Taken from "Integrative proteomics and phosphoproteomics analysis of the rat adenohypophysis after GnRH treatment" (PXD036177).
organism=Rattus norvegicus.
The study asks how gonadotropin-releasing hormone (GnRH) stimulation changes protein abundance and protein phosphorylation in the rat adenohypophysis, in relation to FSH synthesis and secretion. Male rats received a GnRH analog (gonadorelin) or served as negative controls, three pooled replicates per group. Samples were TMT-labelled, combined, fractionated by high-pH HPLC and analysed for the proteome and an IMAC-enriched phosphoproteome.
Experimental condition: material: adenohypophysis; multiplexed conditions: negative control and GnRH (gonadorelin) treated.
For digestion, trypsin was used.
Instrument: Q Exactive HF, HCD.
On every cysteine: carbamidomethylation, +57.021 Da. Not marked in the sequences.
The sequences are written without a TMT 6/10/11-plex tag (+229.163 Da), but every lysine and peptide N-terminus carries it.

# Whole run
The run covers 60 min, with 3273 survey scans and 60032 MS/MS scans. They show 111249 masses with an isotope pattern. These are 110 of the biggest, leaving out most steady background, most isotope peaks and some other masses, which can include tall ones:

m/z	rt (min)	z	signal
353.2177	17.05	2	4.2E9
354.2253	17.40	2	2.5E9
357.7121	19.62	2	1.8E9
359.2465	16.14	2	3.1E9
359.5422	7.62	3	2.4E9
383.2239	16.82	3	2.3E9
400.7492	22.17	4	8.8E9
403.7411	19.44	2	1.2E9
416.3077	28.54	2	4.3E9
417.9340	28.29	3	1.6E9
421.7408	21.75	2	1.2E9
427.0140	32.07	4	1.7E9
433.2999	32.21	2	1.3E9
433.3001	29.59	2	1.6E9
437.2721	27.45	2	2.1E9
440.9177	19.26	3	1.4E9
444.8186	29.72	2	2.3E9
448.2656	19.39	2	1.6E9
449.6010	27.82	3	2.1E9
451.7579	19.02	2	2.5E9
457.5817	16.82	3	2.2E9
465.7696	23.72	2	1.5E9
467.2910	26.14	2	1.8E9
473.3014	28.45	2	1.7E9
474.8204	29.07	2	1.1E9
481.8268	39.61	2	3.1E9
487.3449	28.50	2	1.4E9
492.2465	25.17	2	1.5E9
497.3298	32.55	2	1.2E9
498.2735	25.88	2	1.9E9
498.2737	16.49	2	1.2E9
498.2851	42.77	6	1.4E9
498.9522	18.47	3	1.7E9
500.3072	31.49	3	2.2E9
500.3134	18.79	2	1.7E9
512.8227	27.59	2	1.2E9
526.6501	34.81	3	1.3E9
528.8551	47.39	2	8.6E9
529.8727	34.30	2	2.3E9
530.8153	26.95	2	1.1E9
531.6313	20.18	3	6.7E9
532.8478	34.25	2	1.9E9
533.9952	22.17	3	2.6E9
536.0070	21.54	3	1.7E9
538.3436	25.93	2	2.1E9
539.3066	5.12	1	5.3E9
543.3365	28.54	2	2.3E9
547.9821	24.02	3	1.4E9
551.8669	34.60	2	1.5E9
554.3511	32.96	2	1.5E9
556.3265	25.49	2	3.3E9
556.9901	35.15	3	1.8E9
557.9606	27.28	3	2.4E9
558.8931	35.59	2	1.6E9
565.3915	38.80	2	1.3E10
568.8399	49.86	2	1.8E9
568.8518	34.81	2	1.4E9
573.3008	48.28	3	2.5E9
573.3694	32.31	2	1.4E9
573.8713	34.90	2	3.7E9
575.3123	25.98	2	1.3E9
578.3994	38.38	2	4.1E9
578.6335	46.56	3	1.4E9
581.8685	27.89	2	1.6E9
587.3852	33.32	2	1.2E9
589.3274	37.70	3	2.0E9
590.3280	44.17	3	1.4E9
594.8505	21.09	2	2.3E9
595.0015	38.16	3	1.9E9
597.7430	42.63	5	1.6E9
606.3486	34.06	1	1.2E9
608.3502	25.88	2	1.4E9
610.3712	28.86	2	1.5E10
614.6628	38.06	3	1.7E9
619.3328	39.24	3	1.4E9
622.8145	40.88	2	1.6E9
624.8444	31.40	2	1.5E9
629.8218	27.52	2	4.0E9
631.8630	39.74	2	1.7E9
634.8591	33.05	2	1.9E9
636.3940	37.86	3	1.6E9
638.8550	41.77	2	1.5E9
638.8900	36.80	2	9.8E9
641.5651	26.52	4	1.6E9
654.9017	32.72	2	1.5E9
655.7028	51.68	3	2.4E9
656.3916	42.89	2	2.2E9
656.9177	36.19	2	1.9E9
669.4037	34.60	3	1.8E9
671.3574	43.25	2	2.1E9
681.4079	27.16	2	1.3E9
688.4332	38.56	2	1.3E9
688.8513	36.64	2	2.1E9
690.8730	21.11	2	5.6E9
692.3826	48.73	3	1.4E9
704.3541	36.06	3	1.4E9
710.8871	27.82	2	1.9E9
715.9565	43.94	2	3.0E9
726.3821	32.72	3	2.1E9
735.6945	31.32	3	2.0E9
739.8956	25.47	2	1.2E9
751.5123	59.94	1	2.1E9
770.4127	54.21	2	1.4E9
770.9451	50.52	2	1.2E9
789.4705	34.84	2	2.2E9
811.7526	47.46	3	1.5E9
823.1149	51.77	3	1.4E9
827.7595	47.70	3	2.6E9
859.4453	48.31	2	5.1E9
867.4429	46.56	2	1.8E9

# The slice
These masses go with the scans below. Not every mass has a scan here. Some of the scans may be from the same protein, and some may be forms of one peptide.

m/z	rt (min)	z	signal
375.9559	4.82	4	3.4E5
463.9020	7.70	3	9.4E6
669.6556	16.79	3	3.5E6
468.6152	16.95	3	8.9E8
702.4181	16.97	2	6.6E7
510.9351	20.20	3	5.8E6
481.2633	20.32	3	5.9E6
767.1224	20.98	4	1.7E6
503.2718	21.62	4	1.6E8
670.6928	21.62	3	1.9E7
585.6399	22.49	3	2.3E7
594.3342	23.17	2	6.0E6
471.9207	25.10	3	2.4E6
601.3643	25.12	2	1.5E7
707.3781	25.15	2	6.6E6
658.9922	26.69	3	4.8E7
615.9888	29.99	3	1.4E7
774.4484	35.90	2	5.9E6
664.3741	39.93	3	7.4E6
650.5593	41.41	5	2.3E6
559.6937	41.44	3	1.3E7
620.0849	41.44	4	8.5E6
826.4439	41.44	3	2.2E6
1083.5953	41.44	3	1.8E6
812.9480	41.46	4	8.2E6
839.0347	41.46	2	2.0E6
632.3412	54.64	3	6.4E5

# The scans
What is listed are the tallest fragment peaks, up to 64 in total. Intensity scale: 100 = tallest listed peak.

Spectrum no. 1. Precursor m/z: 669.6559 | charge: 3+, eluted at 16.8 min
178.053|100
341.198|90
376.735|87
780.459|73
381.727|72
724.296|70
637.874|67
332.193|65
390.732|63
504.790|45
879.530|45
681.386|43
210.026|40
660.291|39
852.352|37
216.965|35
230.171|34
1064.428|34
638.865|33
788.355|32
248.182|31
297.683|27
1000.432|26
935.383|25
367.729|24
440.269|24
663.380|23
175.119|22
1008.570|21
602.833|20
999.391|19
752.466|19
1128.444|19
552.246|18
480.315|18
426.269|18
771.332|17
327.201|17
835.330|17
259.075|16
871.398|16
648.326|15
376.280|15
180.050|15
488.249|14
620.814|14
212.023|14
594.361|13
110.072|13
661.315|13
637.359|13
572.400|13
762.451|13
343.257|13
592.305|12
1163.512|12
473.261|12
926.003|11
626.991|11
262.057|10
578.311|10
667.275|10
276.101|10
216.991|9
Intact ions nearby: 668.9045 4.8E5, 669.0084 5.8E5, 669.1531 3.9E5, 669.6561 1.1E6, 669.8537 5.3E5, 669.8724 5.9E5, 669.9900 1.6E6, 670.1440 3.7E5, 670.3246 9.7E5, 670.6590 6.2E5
Annotation:
ion	m/z
y1	175.119
y4	552.246
y5	667.275
y6	724.296
y7	852.352
y8	999.391
y9	1128.444
b1	343.257
b2	480.315
b4	594.361
b4 2+	297.683
b5	681.386
b5 2+	341.198
b6	780.459
b6 2+	390.732
b7	879.530
b7 2+	440.269
b8	1008.570
b8 2+	504.790
b9 2+	578.311
y4-CH4SO	488.249
y7-CH4SO	788.355
y7-NH3	835.330
y9-CH4SO	1064.428
b5-H2O	663.380
b5-H2O 2+	332.193
b6-H2O	762.451
b6-H2O 2+	381.727
a6	752.466
prec-CH4SO 3+	648.326
int M[Oxidation]Q	276.101
immonium H	110.072
cleaved tag	230.171
Putative peptide: IHGGSVVEM[Oxidation]QGDEM[Oxidation]TR [confident, 99%]
From: Isocitrate dehydrogenase [NADP] cytoplasmic (Idh1, P41562)

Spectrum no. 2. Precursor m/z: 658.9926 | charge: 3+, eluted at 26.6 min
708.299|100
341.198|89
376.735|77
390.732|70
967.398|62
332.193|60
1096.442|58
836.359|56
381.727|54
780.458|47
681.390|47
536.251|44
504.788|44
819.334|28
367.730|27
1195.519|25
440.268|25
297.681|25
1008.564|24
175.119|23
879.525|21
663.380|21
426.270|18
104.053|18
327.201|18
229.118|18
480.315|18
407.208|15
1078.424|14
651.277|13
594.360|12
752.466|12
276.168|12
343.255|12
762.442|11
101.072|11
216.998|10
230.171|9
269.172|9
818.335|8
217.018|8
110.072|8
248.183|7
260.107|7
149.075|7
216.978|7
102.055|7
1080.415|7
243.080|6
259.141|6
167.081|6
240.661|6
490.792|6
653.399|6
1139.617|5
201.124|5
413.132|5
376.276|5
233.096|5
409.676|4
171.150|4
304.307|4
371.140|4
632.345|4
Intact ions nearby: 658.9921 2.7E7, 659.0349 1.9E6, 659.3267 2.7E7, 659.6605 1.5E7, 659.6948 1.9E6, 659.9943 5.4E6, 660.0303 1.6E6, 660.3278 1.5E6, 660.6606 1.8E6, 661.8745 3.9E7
Against scan 1, the neutral mass is about 31.99 Da lighter. Recurring here: that scan's b5 2+, b6, b6 2+, b7, b7 2+, b8, b8 2+ and y1. Moved by the same mass: scan 1's y8 to 967.398, y9 to 1096.442.
Annotation:
ion	m/z
y1	175.119
y2	276.168
y3	407.208
y4	536.251
y5	651.277
y6	708.299
y7	836.359
y8	967.398
y9	1096.442
y10	1195.519
b1	343.255
b2	480.315
b2 2+	240.661
b3 2+	269.172
b4	594.360
b4 2+	297.681
b5	681.390
b5 2+	341.198
b6	780.458
b6 2+	390.732
b7	879.525
b7 2+	440.268
b8	1008.564
b8 2+	504.788
b9	1139.617
y2-NH3	259.141
y7-NH3	819.334
y7-H2O 2+	409.676
y9-H2O	1078.424
b5-H2O	663.380
b5-H2O 2+	332.193
b6-H2O	762.442
b6-H2O 2+	381.727
a5	653.399
a6	752.466
int VE-CO	201.124
int VE	229.118
int MT	233.096
int MQ	260.107
immonium Q	101.072
immonium E	102.055
immonium M	104.053
immonium H	110.072
cleaved tag	230.171
Putative peptide: IHGGSVVEMQGDEMTR [confident, 99%]
From: Isocitrate dehydrogenase [NADP] cytoplasmic (Idh1, P41562)

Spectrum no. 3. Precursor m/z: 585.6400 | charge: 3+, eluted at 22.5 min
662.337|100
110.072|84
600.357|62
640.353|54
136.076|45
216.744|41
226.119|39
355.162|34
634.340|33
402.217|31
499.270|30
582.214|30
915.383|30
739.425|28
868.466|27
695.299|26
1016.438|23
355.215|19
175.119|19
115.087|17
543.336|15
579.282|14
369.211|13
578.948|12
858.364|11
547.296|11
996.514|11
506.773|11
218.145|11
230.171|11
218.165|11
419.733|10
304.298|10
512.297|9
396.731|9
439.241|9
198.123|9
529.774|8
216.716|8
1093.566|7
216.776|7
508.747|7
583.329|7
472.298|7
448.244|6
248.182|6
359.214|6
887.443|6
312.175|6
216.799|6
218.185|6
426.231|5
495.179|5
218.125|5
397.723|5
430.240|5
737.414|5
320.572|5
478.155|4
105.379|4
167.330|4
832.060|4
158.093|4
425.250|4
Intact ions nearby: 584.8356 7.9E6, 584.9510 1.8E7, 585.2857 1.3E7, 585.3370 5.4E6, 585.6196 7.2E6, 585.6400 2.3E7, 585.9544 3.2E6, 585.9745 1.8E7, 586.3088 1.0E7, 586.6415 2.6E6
Annotation:
ion	m/z
y1	175.119
y2	312.175
y4	512.297
y5	583.329
y6	640.353
y7	739.425
y8	868.466
y9	996.514
y10	1093.566
y10 2+	547.296
b2	402.217
b3	499.270
b4	662.337
b6	887.443
y1-NH3	158.093
a4	634.340
int PQ-CO	198.123
int PQ	226.119
int PQE	355.162
immonium H	110.072
immonium Y	136.076
cleaved tag	230.171
Putative peptide: GDPYPQEVGATVHR [confident, 99%]
From: Ferrochelatase (Fech, A0A8I6GEM4)
Probably co-isolated: ELAGHTGYLSCCR/3 at m/z 584.95, with b2 472.298, y3 495.179, b3 543.336, y4 582.214, b4 600.357, y5 695.299, b5 737.414, y6 858.364, y7 915.383

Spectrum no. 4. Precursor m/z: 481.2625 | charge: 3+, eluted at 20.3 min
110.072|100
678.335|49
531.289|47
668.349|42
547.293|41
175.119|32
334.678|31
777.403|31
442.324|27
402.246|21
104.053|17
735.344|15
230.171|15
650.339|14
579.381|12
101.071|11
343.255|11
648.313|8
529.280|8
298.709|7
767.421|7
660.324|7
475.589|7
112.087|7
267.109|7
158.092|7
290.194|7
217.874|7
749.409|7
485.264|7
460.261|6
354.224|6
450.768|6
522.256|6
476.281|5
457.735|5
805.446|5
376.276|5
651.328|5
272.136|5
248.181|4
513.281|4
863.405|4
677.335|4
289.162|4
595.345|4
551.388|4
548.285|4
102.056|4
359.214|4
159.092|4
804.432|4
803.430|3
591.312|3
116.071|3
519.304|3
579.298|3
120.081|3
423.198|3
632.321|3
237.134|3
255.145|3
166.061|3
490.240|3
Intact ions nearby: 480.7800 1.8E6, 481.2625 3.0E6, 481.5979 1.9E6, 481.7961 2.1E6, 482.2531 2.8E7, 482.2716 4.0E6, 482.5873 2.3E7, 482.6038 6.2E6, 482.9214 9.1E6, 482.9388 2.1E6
Annotation:
ion	m/z
y1	175.119
y3	490.240
y5	648.313
y6	735.344
y7	863.405
b1	343.255
b2	442.324
b3	579.381
b3 2+	290.194
b4 2+	354.224
y1-NH3	158.092
y7-H2O 2+	423.198
a3	551.388
prec-NH3 3+	475.589
immonium Q	101.071
immonium E	102.056
immonium H	110.072
immonium R-NH3	112.087
immonium W	159.092
cleaved tag	230.171
Putative peptide: IVHQSTGWER [confident, 99%]
From: Dedicator of cytokinesis 7 (Dock7, A0A8I6ACL2)

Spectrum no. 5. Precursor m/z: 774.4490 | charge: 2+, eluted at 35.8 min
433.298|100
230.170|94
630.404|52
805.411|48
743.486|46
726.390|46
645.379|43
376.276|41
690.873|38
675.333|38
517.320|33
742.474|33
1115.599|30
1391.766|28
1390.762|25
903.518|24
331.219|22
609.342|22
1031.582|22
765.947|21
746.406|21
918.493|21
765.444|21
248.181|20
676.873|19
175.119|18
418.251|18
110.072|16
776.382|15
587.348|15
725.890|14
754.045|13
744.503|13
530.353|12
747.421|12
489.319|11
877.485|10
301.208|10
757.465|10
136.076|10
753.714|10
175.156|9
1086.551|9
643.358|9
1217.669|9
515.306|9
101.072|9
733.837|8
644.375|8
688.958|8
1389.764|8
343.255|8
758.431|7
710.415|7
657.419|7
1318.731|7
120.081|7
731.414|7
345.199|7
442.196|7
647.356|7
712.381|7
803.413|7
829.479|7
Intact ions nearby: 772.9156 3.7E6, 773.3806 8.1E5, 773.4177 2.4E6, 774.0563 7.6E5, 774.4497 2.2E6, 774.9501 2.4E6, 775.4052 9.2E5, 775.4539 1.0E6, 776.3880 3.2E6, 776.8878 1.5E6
Annotation:
ion	m/z
y1	376.276
y2	433.298
y4	645.379
y5	805.411
y6	918.493
y7	1031.582
y9	1217.669
y9 2+	609.342
b1	331.219
b2	418.251
b3	517.320
b4	630.404
b5	743.486
b6	903.518
b8	1115.599
prec-H2O 2+	765.444
cleaved tag	230.170
prec-H2O 2+ M+1	765.947
Putative peptide: TSVLICPDGK [confident, 99%]
From: Isocitrate dehydrogenase [NADP] cytoplasmic (Idh1, P41562)

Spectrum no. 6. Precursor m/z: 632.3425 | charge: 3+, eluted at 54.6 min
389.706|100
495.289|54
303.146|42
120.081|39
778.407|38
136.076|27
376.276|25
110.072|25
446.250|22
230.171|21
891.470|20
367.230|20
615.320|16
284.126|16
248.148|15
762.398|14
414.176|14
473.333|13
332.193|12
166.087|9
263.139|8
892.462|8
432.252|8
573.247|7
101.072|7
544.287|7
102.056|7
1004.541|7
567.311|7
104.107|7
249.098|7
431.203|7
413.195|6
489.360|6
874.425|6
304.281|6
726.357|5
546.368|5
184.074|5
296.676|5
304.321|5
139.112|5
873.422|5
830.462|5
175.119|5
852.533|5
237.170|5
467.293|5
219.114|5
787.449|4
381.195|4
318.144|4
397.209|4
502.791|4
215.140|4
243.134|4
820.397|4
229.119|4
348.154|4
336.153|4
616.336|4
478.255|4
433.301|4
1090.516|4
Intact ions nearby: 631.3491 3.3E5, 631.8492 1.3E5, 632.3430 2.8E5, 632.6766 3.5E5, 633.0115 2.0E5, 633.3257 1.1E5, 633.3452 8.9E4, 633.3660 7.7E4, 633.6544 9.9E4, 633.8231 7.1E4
Annotation:
ion	m/z
y1	166.087
y2	303.146
y3	431.203
y4	544.287
y5	615.320
y6	762.398
b1	367.230
b2	495.289
b2 2+	248.148
b3 2+	296.676
b4 2+	332.193
b5	778.407
b5 2+	389.706
b6 2+	446.250
b7 2+	502.791
b8 2+	567.311
y3-H2O	413.195
y3-NH3	414.176
y7-H2O	873.422
b5-NH3 2+	381.195
a2	467.293
int LE-CO	215.140
int FA	219.114
int DL	229.119
int LE	243.134
int PAD	284.126
int EFA	348.154
int PADL	397.209
immonium Q	101.072
immonium E	102.056
immonium H	110.072
immonium F	120.081
cleaved tag	230.171
Putative peptide: HQPADLLEFALQHF [confident, 99%]
From: cAMP-dependent protein kinase type II-beta regulatory subunit (Prkar2b, P12369)

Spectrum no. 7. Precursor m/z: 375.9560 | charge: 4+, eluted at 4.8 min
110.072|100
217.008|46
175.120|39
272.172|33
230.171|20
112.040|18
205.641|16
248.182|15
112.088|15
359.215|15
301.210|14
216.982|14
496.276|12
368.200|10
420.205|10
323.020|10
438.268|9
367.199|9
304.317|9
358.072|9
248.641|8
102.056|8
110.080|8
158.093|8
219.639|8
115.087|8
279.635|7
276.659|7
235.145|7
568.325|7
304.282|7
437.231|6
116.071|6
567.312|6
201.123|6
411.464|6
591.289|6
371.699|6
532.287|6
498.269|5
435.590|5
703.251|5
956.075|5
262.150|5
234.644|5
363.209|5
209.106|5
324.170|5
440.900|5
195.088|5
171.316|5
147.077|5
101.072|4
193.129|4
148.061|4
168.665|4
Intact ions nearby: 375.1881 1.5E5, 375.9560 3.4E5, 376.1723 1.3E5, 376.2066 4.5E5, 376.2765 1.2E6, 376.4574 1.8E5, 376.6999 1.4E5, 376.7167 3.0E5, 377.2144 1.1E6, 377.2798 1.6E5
Annotation:
ion	m/z
y1	175.120
y2	272.172
y4	498.269
y6 2+	363.209
b1	301.210
b2	438.268
b2 2+	219.639
b3 2+	276.659
y1-NH3	158.093
prec-NH3 4+	371.699
immonium E	102.056
immonium H	110.072
immonium R-NH3	112.088
cleaved tag	230.171
Putative peptide: AHNSHARPEPR [confident, 99%]
From: Ubiquitin carboxyl-terminal hydrolase BAP1 (Bap1, D3ZHS6)

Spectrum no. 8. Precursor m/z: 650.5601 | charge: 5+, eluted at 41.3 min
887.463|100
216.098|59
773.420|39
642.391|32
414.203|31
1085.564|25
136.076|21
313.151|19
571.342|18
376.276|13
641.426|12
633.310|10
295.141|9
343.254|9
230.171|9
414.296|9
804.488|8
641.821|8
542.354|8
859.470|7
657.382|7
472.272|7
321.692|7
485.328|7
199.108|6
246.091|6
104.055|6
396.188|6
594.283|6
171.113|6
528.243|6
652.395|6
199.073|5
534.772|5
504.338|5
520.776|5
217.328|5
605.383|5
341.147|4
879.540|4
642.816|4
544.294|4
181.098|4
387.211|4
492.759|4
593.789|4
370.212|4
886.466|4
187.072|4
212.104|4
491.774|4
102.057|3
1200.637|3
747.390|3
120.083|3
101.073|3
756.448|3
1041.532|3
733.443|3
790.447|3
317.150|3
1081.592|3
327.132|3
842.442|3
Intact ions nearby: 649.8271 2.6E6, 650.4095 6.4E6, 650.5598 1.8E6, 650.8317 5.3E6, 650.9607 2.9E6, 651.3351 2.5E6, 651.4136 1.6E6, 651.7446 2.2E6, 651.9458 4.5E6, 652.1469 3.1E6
Annotation:
ion	m/z
y1	376.276
y2	504.338
y3	605.383
y5	733.443
b2	414.296
b3	542.354
b4	641.426
b5	804.488
b7	1081.592
immonium E	102.057
immonium M	104.055
immonium Y	136.076
cleaved tag	230.171
Putative peptide: AIQVYYNPDQPPKPGM[Oxidation]IEGATQK [fairly confident, 90%]
From: Fibrinogen gamma chain (Fgg, P02680)

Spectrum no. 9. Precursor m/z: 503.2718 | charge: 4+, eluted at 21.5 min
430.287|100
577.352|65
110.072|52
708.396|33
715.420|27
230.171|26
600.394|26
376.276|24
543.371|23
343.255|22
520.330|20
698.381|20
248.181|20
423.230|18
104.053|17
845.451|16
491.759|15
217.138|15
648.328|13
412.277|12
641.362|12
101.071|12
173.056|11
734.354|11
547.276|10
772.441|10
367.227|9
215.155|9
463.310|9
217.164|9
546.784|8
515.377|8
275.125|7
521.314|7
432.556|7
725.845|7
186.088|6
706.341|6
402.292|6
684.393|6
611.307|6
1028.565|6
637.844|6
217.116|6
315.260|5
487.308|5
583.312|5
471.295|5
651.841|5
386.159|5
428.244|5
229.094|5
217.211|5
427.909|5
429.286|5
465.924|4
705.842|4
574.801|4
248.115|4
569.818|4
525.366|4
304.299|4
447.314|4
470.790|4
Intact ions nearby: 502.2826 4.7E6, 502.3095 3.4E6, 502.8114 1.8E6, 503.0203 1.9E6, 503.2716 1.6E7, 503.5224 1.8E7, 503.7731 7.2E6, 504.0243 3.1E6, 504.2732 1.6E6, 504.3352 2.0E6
Annotation:
ion	m/z
y1	376.276
y2	463.310
y3	520.330
y4	577.352
y5	708.396
y6	845.451
y6 2+	423.230
y7 2+	491.759
y10 2+	648.328
y10 3+	432.556
y11 2+	705.842
y12 2+	734.354
b1	343.255
b2	430.287
b3	543.371
b4	600.394
b5	715.420
b6	772.441
b8	1028.565
b9 2+	583.312
b10 2+	651.841
y8-H2O 2+	546.784
y8-NH3 2+	547.276
y9-NH3 2+	611.307
y12-NH3 2+	725.845
b2-H2O	412.277
b3-H2O	525.366
b9-NH3 2+	574.801
a1	315.260
a2	402.292
a3	515.377
int GD	173.056
int GQ	186.088
int HH	275.125
immonium Q	101.071
immonium M	104.053
immonium H	110.072
cleaved tag	230.171
y11 2+ M+1	706.341
Putative peptide: LSIGDGQQHHMGGSK [confident, 99%]
From: Fibrinogen gamma chain (Fgg, P02680)

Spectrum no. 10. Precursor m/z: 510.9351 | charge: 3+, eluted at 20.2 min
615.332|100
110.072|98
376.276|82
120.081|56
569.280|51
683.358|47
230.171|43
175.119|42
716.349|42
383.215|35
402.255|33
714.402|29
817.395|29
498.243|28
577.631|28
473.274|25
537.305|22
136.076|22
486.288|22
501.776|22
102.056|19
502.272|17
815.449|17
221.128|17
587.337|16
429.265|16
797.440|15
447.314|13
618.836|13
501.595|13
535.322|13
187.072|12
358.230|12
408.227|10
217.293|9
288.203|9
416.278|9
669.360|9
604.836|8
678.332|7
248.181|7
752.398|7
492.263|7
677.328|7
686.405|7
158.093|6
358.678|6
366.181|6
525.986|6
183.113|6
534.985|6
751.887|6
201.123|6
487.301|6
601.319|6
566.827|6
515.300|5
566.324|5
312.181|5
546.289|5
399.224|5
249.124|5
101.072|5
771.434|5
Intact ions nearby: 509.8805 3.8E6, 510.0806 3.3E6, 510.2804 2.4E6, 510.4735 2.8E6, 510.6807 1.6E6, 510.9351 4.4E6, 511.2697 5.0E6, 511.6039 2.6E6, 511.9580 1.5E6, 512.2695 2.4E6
Annotation:
ion	m/z
y1	175.119
y2	312.181
y3	383.215
y4	498.243
y5	569.280
y6	716.349
y6 2+	358.678
y7	817.395
b1	358.230
b2	429.265
b3	486.288
b4	615.332
b5	714.402
b6	815.449
y1-NH3	158.093
b6-H2O	797.440
a4	587.337
a5	686.405
int VT-H2O	183.113
int GE	187.072
int VT	201.123
int TF-CO	221.128
int TF	249.124
immonium Q	101.072
immonium E	102.056
immonium H	110.072
immonium F	120.081
cleaved tag	230.171
Putative peptide: QAGEVTFADAHR [confident, 99%]
From: Serine/arginine-rich splicing factor 5 (Srsf5, Q09167)

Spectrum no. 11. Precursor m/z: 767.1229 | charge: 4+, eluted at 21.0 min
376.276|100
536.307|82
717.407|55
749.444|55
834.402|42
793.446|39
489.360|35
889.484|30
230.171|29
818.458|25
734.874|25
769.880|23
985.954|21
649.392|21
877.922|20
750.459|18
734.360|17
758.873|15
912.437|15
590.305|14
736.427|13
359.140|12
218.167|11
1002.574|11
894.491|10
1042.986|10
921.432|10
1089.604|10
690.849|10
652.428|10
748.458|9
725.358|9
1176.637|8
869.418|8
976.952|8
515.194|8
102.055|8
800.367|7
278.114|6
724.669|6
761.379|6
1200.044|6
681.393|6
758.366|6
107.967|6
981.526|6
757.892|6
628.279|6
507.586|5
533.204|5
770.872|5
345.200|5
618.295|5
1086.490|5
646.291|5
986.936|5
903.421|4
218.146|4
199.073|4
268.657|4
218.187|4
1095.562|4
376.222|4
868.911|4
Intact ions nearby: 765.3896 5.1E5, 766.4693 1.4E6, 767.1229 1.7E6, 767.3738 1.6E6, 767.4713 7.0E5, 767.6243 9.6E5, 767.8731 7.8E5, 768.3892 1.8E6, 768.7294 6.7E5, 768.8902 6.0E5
Annotation:
ion	m/z
y1	376.276
y2	536.307
y2 2+	268.657
y3	649.392
y4	736.427
y5	793.446
y6	894.491
y7	981.526
y8	1095.562
b1	345.200
b6 2+	590.305
b8 2+	690.849
b9 2+	734.360
b10 2+	769.880
b11 2+	834.402
b12 2+	877.922
b13 2+	921.432
b14 2+	985.954
b15 2+	1042.986
b16 2+	1086.490
b9-H2O 2+	725.358
b12-H2O 2+	868.911
b13-H2O 2+	912.437
b14-H2O 2+	976.952
b19-H2O 2+	1200.044
immonium E	102.055
cleaved tag	230.171
b12-H2O 2+ M+1	869.418
Putative peptide: DKTCTDSNSAESSENSTGSLCK [confident, 99%]
From: Formin-binding protein 4 (Fnbp4, A6HN70)

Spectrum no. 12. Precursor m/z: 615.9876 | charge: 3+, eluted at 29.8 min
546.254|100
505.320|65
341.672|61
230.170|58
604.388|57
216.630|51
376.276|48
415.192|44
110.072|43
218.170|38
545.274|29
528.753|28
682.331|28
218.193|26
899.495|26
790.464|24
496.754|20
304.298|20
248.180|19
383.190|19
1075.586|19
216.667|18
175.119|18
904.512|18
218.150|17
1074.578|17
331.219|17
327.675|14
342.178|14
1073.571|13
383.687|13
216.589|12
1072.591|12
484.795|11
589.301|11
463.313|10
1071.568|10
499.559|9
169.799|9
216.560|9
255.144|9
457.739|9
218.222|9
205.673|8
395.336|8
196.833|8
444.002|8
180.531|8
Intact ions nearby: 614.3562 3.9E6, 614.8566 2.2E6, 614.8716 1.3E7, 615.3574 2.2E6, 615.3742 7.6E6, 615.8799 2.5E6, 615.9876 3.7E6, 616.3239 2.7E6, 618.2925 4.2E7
Annotation:
ion	m/z
y1	376.276
y2	505.320
y3	604.388
y4	790.464
y5	904.512
b3	545.274
b4	682.331
b4 2+	341.672
b5 2+	415.192
b7 2+	528.753
a1	331.219
immonium H	110.072
cleaved tag	230.170
Putative peptide: EGEHM[Oxidation]INWVEK [fairly confident, 90%]
From: ATP synthase peripheral stalk subunit b, mitochondrial (Atp5pb, P19511)

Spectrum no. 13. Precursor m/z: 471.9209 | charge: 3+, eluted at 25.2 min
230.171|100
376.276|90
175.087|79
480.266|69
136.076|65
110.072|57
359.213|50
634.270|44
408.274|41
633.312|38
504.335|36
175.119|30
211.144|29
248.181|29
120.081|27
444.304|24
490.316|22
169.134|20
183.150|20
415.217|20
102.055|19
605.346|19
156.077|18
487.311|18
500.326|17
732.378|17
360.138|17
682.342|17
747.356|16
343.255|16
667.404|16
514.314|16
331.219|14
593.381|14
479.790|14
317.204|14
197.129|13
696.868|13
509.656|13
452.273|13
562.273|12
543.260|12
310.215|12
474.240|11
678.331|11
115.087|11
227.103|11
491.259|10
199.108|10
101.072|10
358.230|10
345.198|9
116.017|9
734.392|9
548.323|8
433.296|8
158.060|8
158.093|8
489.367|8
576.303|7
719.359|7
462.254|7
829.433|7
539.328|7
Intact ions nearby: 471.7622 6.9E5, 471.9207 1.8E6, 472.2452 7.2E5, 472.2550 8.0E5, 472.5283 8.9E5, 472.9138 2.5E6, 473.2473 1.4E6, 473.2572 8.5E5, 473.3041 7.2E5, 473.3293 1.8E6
Annotation:
ion	m/z
y1	376.276
y2	504.335
y3	667.404
b1	345.198
b2	474.240
b3	634.270
b4	747.356
y2-NH3	487.311
a1	317.204
a4	719.359
immonium Q	101.072
immonium E	102.055
immonium Y	136.076
cleaved tag	230.171
Putative peptide: DECIYQK [confident, 98%]
From: LRAT domain containing 2 (Lratd2, D3ZV96)

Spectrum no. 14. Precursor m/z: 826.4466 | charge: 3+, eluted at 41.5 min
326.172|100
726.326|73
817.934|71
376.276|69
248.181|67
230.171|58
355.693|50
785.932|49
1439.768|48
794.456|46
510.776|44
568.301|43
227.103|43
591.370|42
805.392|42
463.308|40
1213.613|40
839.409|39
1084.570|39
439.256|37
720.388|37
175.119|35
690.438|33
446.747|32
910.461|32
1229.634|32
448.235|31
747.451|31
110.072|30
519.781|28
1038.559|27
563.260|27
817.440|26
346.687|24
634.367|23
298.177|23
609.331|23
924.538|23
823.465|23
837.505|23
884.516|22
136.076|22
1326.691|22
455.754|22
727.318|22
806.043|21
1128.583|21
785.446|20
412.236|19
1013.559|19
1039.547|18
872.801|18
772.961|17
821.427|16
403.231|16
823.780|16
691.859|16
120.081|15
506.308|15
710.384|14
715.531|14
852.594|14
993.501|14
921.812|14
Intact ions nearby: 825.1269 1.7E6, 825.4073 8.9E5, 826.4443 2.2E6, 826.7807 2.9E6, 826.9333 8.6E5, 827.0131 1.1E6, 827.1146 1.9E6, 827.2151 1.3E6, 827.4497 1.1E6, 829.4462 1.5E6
Annotation:
ion	m/z
y1	175.119
y4	506.308
y5	634.367
y6	747.451
y7	884.516
y8	1013.559
y9	1128.583
y10	1229.634
y12	1439.768
y12 2+	720.388
b3	609.331
b4	710.384
b4 2+	355.693
b5	823.465
b5 2+	412.236
b6 2+	455.754
b7	1038.559
b7 2+	519.781
b8 2+	568.301
b4-H2O 2+	346.687
b5-H2O 2+	403.231
b6-H2O 2+	446.747
b7-H2O 2+	510.776
immonium H	110.072
immonium F	120.081
cleaved tag	230.171
Putative peptide: NQHTLSQPLTDEHLQALFR [confident, 99%]
From: RCG25289 (Epm2aip1, A6I3J2)

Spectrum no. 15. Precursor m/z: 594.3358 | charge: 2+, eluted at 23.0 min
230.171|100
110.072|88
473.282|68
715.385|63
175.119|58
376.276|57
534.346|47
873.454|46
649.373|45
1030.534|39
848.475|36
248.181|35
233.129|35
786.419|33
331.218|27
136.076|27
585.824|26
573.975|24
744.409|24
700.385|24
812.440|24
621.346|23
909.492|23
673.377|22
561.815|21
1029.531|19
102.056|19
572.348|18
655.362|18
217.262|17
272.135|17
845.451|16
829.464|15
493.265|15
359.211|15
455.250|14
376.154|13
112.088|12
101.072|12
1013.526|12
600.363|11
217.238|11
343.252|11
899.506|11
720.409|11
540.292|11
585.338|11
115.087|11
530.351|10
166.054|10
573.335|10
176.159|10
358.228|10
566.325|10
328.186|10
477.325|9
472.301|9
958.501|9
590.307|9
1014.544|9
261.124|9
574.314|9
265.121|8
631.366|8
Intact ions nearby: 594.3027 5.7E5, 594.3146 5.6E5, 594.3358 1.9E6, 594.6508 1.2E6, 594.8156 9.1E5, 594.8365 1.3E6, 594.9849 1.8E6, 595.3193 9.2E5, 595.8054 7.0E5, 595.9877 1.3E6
Annotation:
ion	m/z
y1	175.119
y4	473.282
y7	829.464
b1	359.211
b2	472.301
b3	600.363
b4	715.385
b5	786.419
b6	899.506
b7	1013.526
y2-NH3	272.135
y7-NH3	812.440
a1	331.218
prec-H2O 2+	585.338
prec-NH3 2+	585.824
immonium Q	101.072
immonium R-NH3	112.088
cleaved tag	230.171
Putative peptide: Q[Deamidated]IQDAINR [confident, 98%]
From: ATP synthase peripheral stalk subunit b, mitochondrial (Atp5pb, P19511)

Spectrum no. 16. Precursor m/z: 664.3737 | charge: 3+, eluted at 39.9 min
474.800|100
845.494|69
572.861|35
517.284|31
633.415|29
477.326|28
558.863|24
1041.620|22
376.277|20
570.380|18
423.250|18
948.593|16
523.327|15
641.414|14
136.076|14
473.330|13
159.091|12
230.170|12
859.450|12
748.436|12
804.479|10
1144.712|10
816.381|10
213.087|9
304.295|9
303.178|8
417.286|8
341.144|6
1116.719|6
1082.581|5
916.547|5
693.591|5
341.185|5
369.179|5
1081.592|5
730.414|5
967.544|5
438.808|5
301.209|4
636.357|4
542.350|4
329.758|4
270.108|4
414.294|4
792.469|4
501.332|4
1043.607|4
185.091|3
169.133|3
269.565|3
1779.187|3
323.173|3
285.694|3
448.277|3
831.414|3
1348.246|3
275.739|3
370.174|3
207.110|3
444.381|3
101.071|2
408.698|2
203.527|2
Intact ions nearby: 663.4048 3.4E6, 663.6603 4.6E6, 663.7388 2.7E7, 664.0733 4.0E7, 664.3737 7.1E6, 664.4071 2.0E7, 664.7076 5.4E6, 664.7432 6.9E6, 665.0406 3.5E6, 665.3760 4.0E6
Against scan 8, the neutral mass is about 1257.66 Da lighter. Shared peaks include scan 8's b2, b3, b4, b5, b7 and y1.
Annotation:
ion	m/z
y1	376.277
y2	473.330
y3	570.380
y3 2+	285.694
b1	301.209
b2	414.294
b3	542.350
b4	641.414
b5	804.479
b6	967.544
b7	1081.592
immonium Q	101.071
immonium Y	136.076
cleaved tag	230.170
Putative peptide: AIQVYYNPDQPPK [confident, 99%]
From: Fibrinogen gamma chain (Fgg, P02680)

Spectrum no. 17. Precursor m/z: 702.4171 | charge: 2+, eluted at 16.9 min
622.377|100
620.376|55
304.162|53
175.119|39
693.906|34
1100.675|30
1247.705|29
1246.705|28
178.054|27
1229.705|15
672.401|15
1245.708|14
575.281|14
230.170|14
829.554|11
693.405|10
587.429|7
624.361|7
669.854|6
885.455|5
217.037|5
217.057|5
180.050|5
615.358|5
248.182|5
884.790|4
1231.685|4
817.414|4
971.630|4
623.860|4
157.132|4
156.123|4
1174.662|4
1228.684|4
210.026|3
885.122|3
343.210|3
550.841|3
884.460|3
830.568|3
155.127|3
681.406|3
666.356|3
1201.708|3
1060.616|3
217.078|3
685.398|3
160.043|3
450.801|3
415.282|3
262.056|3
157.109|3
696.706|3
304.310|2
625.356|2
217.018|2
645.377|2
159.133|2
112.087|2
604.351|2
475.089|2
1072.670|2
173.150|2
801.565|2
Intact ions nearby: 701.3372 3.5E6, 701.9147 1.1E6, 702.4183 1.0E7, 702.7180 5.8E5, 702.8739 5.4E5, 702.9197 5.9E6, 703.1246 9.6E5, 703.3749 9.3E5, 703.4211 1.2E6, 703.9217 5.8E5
Annotation:
ion	m/z
y1	175.119
y2	304.162
y5	575.281
y7	817.414
b1	587.429
b3	829.554
b4 2+	450.801
b5	971.630
b6	1100.675
b6 2+	550.841
b7	1229.705
b7 2+	615.358
y1-H2O	157.109
a3	801.565
prec-H2O 2+	693.405
prec-NH3 2+	693.906
immonium R-NH3	112.087
cleaved tag	230.170
Putative peptide: KLEAAEER [confident, 99%]
From: Stathmin (Stmn1, P13668) (or a close relative)

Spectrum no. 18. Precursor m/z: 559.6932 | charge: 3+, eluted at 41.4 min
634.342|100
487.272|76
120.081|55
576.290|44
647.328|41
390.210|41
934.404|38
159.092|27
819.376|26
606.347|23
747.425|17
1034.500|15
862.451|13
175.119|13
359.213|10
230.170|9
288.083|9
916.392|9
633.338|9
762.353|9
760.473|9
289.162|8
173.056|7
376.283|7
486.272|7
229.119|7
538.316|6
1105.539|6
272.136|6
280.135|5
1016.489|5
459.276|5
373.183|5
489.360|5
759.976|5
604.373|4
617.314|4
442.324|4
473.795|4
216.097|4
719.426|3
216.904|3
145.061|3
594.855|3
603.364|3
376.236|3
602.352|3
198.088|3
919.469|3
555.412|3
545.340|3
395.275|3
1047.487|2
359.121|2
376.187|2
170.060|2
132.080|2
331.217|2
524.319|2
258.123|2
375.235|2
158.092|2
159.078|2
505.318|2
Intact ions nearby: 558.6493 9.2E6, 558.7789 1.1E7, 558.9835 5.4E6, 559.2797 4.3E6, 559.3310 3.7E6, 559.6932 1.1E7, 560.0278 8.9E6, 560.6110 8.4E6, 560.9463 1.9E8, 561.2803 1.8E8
Annotation:
ion	m/z
y2	489.360
b4 2+	473.795
b5 2+	538.316
b6 2+	594.855
cleaved tag	230.170
Putative peptide: KMVEEILK [fairly confident, 90%]
From: Fibrinogen gamma chain (Fgg, P02680)

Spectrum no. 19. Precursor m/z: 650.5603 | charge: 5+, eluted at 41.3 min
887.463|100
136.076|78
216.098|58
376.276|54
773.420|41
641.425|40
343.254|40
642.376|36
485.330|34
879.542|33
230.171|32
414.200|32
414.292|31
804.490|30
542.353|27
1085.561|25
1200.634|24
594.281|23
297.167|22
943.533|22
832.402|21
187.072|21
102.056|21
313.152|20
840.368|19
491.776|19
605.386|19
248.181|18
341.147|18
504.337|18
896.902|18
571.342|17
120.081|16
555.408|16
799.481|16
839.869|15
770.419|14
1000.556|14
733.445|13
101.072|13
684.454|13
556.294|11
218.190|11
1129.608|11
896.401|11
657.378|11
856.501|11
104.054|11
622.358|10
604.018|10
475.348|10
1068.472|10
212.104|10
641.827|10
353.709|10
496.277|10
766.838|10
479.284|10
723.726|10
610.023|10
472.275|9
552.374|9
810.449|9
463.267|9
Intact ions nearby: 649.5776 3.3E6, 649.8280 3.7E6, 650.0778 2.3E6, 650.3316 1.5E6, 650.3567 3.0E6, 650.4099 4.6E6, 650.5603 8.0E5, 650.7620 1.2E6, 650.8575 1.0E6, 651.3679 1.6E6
Same precursor as scan 8 and at about the same time. Shared peaks include that scan's b2, b3, b4, b5, y1, y2, y3 and y5.
Annotation:
ion	m/z
y1	376.276
y2	504.337
y3	605.386
y5	733.445
y13 3+	610.023
b2	414.292
b3	542.353
b4	641.425
b5	804.490
y7-H2O 2+	479.284
int PDQ	341.147
int PPK	552.374
immonium Q	101.072
immonium E	102.056
immonium M	104.054
immonium Y	136.076
cleaved tag	230.171
Putative peptide: AIQVYYNPDQPPKPGM[Oxidation]IEGATQK [fairly confident, 90%]
From: Fibrinogen gamma chain (Fgg, P02680)

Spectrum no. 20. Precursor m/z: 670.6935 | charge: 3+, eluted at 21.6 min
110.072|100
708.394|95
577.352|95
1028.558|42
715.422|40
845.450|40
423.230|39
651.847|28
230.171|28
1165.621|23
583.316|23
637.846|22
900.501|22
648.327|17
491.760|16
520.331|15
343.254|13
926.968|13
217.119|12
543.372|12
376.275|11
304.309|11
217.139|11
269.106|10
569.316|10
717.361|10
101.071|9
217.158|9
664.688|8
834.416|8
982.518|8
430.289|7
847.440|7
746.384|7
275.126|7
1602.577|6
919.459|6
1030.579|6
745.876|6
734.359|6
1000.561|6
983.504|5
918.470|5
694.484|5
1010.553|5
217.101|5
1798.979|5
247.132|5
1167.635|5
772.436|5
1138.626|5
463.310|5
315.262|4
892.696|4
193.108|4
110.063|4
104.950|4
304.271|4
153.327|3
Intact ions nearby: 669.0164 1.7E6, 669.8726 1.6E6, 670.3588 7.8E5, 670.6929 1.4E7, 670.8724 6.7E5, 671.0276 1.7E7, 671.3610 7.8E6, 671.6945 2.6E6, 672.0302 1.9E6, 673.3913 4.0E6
Same neutral mass as scan 9, in a different charge state and at about the same time. Recurring here: scan 9's y3, y4, y5, y6, y6 2+, y7 2+, y10 2+ and y12 2+.
Annotation:
ion	m/z
y1	376.275
y2	463.310
y3	520.331
y4	577.352
y5	708.394
y6	845.450
y6 2+	423.230
y7	982.518
y7 2+	491.760
y10 2+	648.327
y12 2+	734.359
y14 2+	834.416
b1	343.254
b2	430.289
b3	543.372
b5	715.422
b6	772.436
b7	900.501
b8	1028.558
b9	1165.621
b9 2+	583.316
b10 2+	651.847
b11 2+	717.361
b12 2+	745.876
b8-H2O	1010.553
a1	315.262
a8	1000.561
prec-H2O 3+	664.688
int HH-CO	247.132
int HM	269.106
int HH	275.126
immonium Q	101.071
immonium H	110.072
cleaved tag	230.171
b12 2+ M+1	746.384
Putative peptide: LSIGDGQQHHMGGSK [confident, 99%]
From: Fibrinogen gamma chain (Fgg, P02680)

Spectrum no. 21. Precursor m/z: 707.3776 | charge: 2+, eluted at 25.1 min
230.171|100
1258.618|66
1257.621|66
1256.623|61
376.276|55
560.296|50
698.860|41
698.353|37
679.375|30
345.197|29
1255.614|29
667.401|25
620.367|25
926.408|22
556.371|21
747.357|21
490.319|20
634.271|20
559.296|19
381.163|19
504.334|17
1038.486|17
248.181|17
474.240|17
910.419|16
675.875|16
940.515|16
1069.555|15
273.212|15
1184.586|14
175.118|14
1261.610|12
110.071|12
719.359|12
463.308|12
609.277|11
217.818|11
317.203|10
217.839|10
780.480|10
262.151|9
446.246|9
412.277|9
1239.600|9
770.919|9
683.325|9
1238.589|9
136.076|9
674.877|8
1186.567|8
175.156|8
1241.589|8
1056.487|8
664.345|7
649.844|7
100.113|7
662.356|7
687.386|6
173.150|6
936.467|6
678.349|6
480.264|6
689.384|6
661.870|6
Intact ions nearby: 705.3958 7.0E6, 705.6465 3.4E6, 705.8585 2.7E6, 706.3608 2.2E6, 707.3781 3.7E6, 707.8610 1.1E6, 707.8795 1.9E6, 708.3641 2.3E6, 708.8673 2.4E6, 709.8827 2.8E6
Same neutral mass as scan 13, at another charge and at about the same time. The peaks in common include scan 13's b1, b2, b3, b4, y1, y2 and y3.
Annotation:
ion	m/z
y1	376.276
y2	504.334
y3	667.401
y4	780.480
y5	940.515
y6	1069.555
b1	345.197
b2	474.240
b3	634.271
b4	747.357
b5	910.419
b6	1038.486
a1	317.203
a2	446.246
a4	719.359
prec-NH3 2+	698.860
immonium Y	136.076
cleaved tag	230.171
Putative peptide: DECIYQK [confident, 99%]
From: LRAT domain containing 2 (Lratd2, D3ZV96)

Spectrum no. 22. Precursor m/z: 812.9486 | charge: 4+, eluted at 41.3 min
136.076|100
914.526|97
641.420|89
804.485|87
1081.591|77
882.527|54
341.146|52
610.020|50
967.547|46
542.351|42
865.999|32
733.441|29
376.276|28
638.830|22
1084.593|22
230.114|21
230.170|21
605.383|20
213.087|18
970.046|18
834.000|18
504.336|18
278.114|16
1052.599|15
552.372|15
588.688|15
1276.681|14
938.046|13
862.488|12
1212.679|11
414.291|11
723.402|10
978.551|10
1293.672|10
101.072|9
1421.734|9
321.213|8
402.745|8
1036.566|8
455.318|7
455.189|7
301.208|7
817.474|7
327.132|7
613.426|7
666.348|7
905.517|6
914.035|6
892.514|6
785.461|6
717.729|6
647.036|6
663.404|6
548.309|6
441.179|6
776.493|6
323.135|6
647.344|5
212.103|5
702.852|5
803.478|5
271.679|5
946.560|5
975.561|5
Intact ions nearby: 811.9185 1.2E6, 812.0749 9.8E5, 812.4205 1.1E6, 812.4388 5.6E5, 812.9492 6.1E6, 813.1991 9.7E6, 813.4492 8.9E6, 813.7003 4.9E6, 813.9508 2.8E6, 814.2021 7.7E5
Same neutral mass as scan 19, at another charge and at about the same time. Recurring here: scan 19's b3, b4, b5, y1, y2, y3, y5 and y13 3+.
Annotation:
ion	m/z
y1	376.276
y2	504.336
y3	605.383
y5	733.441
y6	862.488
y7	975.561
y10	1276.681
y11 2+	817.474
y12 2+	865.999
y13 2+	914.526
y13 3+	610.020
y14 2+	978.551
y16 2+	1084.593
y16 3+	723.402
b1	301.208
b2	414.291
b3	542.351
b4	641.420
b5	804.485
b6	967.547
b7	1081.591
b9	1293.672
b10	1421.734
y10-CH4SO	1212.679
y12-CH4SO 2+	834.000
y13-CH4SO 2+	882.527
y13-H2O 2+	905.517
y14-CH4SO 2+	946.560
y14-NH3 2+	970.046
y16-CH4SO 2+	1052.599
a4	613.426
a5	776.493
int NP	212.103
int PD	213.087
int TQ	230.114
int YN	278.114
int YY	327.132
int PDQ	341.146
int YYN	441.179
int NPDQ	455.189
int PK	455.318
int PPK	552.372
int PDQPPK	892.514
immonium Q	101.072
immonium Y	136.076
cleaved tag	230.170
Putative peptide: AIQVYYNPDQPPKPGM[Oxidation]IEGATQK [confident, 99%]
From: Fibrinogen gamma chain (Fgg, P02680)

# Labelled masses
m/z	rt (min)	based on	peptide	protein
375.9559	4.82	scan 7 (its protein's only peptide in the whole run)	AHNSHARPEPR	Bap1 (rests on one peptide)
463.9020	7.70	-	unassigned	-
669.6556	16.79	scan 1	IHGGSVVEM[Oxidation]QGDEM[Oxidation]TR	Idh1
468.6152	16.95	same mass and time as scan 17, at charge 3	KLEAAEER	Stmn1 (or a close relative)
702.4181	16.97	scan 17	KLEAAEER	Stmn1 (or a close relative)
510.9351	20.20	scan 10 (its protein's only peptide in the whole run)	QAGEVTFADAHR	Srsf5 (rests on one peptide)
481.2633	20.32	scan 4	IVHQSTGWER	Dock7
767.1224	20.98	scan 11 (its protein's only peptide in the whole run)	DKTCTDSNSAESSENSTGSLCK	Fnbp4 (rests on one peptide)
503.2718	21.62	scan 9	LSIGDGQQHHMGGSK	Fgg
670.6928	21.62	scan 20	LSIGDGQQHHMGGSK	Fgg
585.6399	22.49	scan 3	GDPYPQEVGATVHR	Fech
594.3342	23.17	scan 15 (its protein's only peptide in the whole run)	Q[Deamidated]IQDAINR	Atp5pb (rests on one peptide)
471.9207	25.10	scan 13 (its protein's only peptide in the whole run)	DECIYQK	Lratd2 (rests on one peptide)
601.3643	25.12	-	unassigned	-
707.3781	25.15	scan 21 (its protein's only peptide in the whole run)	DECIYQK	Lratd2 (rests on one peptide)
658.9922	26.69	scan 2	IHGGSVVEMQGDEMTR	Idh1
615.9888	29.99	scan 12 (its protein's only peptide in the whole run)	EGEHM[Oxidation]INWVEK	Atp5pb (rests on one peptide)
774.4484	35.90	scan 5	TSVLICPDGK	Idh1
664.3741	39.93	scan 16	AIQVYYNPDQPPK	Fgg
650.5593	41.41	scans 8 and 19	AIQVYYNPDQPPKPGM[Oxidation]IEGATQK	Fgg
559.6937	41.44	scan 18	KMVEEILK	Fgg
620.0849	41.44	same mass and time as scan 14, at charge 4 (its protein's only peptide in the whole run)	NQHTLSQPLTDEHLQALFR	Epm2aip1 (rests on one peptide)
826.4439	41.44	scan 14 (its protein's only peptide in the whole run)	NQHTLSQPLTDEHLQALFR	Epm2aip1 (rests on one peptide)
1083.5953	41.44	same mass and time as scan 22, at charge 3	AIQVYYNPDQPPKPGM[Oxidation]IEGATQK	Fgg
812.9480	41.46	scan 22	AIQVYYNPDQPPKPGM[Oxidation]IEGATQK	Fgg
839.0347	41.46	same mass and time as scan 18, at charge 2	KMVEEILK	Fgg
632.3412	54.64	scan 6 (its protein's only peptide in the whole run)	HQPADLLEFALQHF	Prkar2b (rests on one peptide)

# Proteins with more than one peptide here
- Scans 1, 2 and 5: 2 peptides of Isocitrate dehydrogenase [NADP] cytoplasmic (Idh1, P41562). These scans cover residues 5-20 and 292-301 of its 414 residues.
- Scans 8, 9, 16, 18, 19, 20 and 22: 4 peptides of Fibrinogen gamma chain (Fgg, P02680). These scans cover residues 89-111, 114-121 and 418-432 of its 445 residues.
- Scans 12 and 15: 2 peptides of ATP synthase peripheral stalk subunit b, mitochondrial (Atp5pb, P19511). These scans cover residues 145-152 and 211-221 of its 256 residues.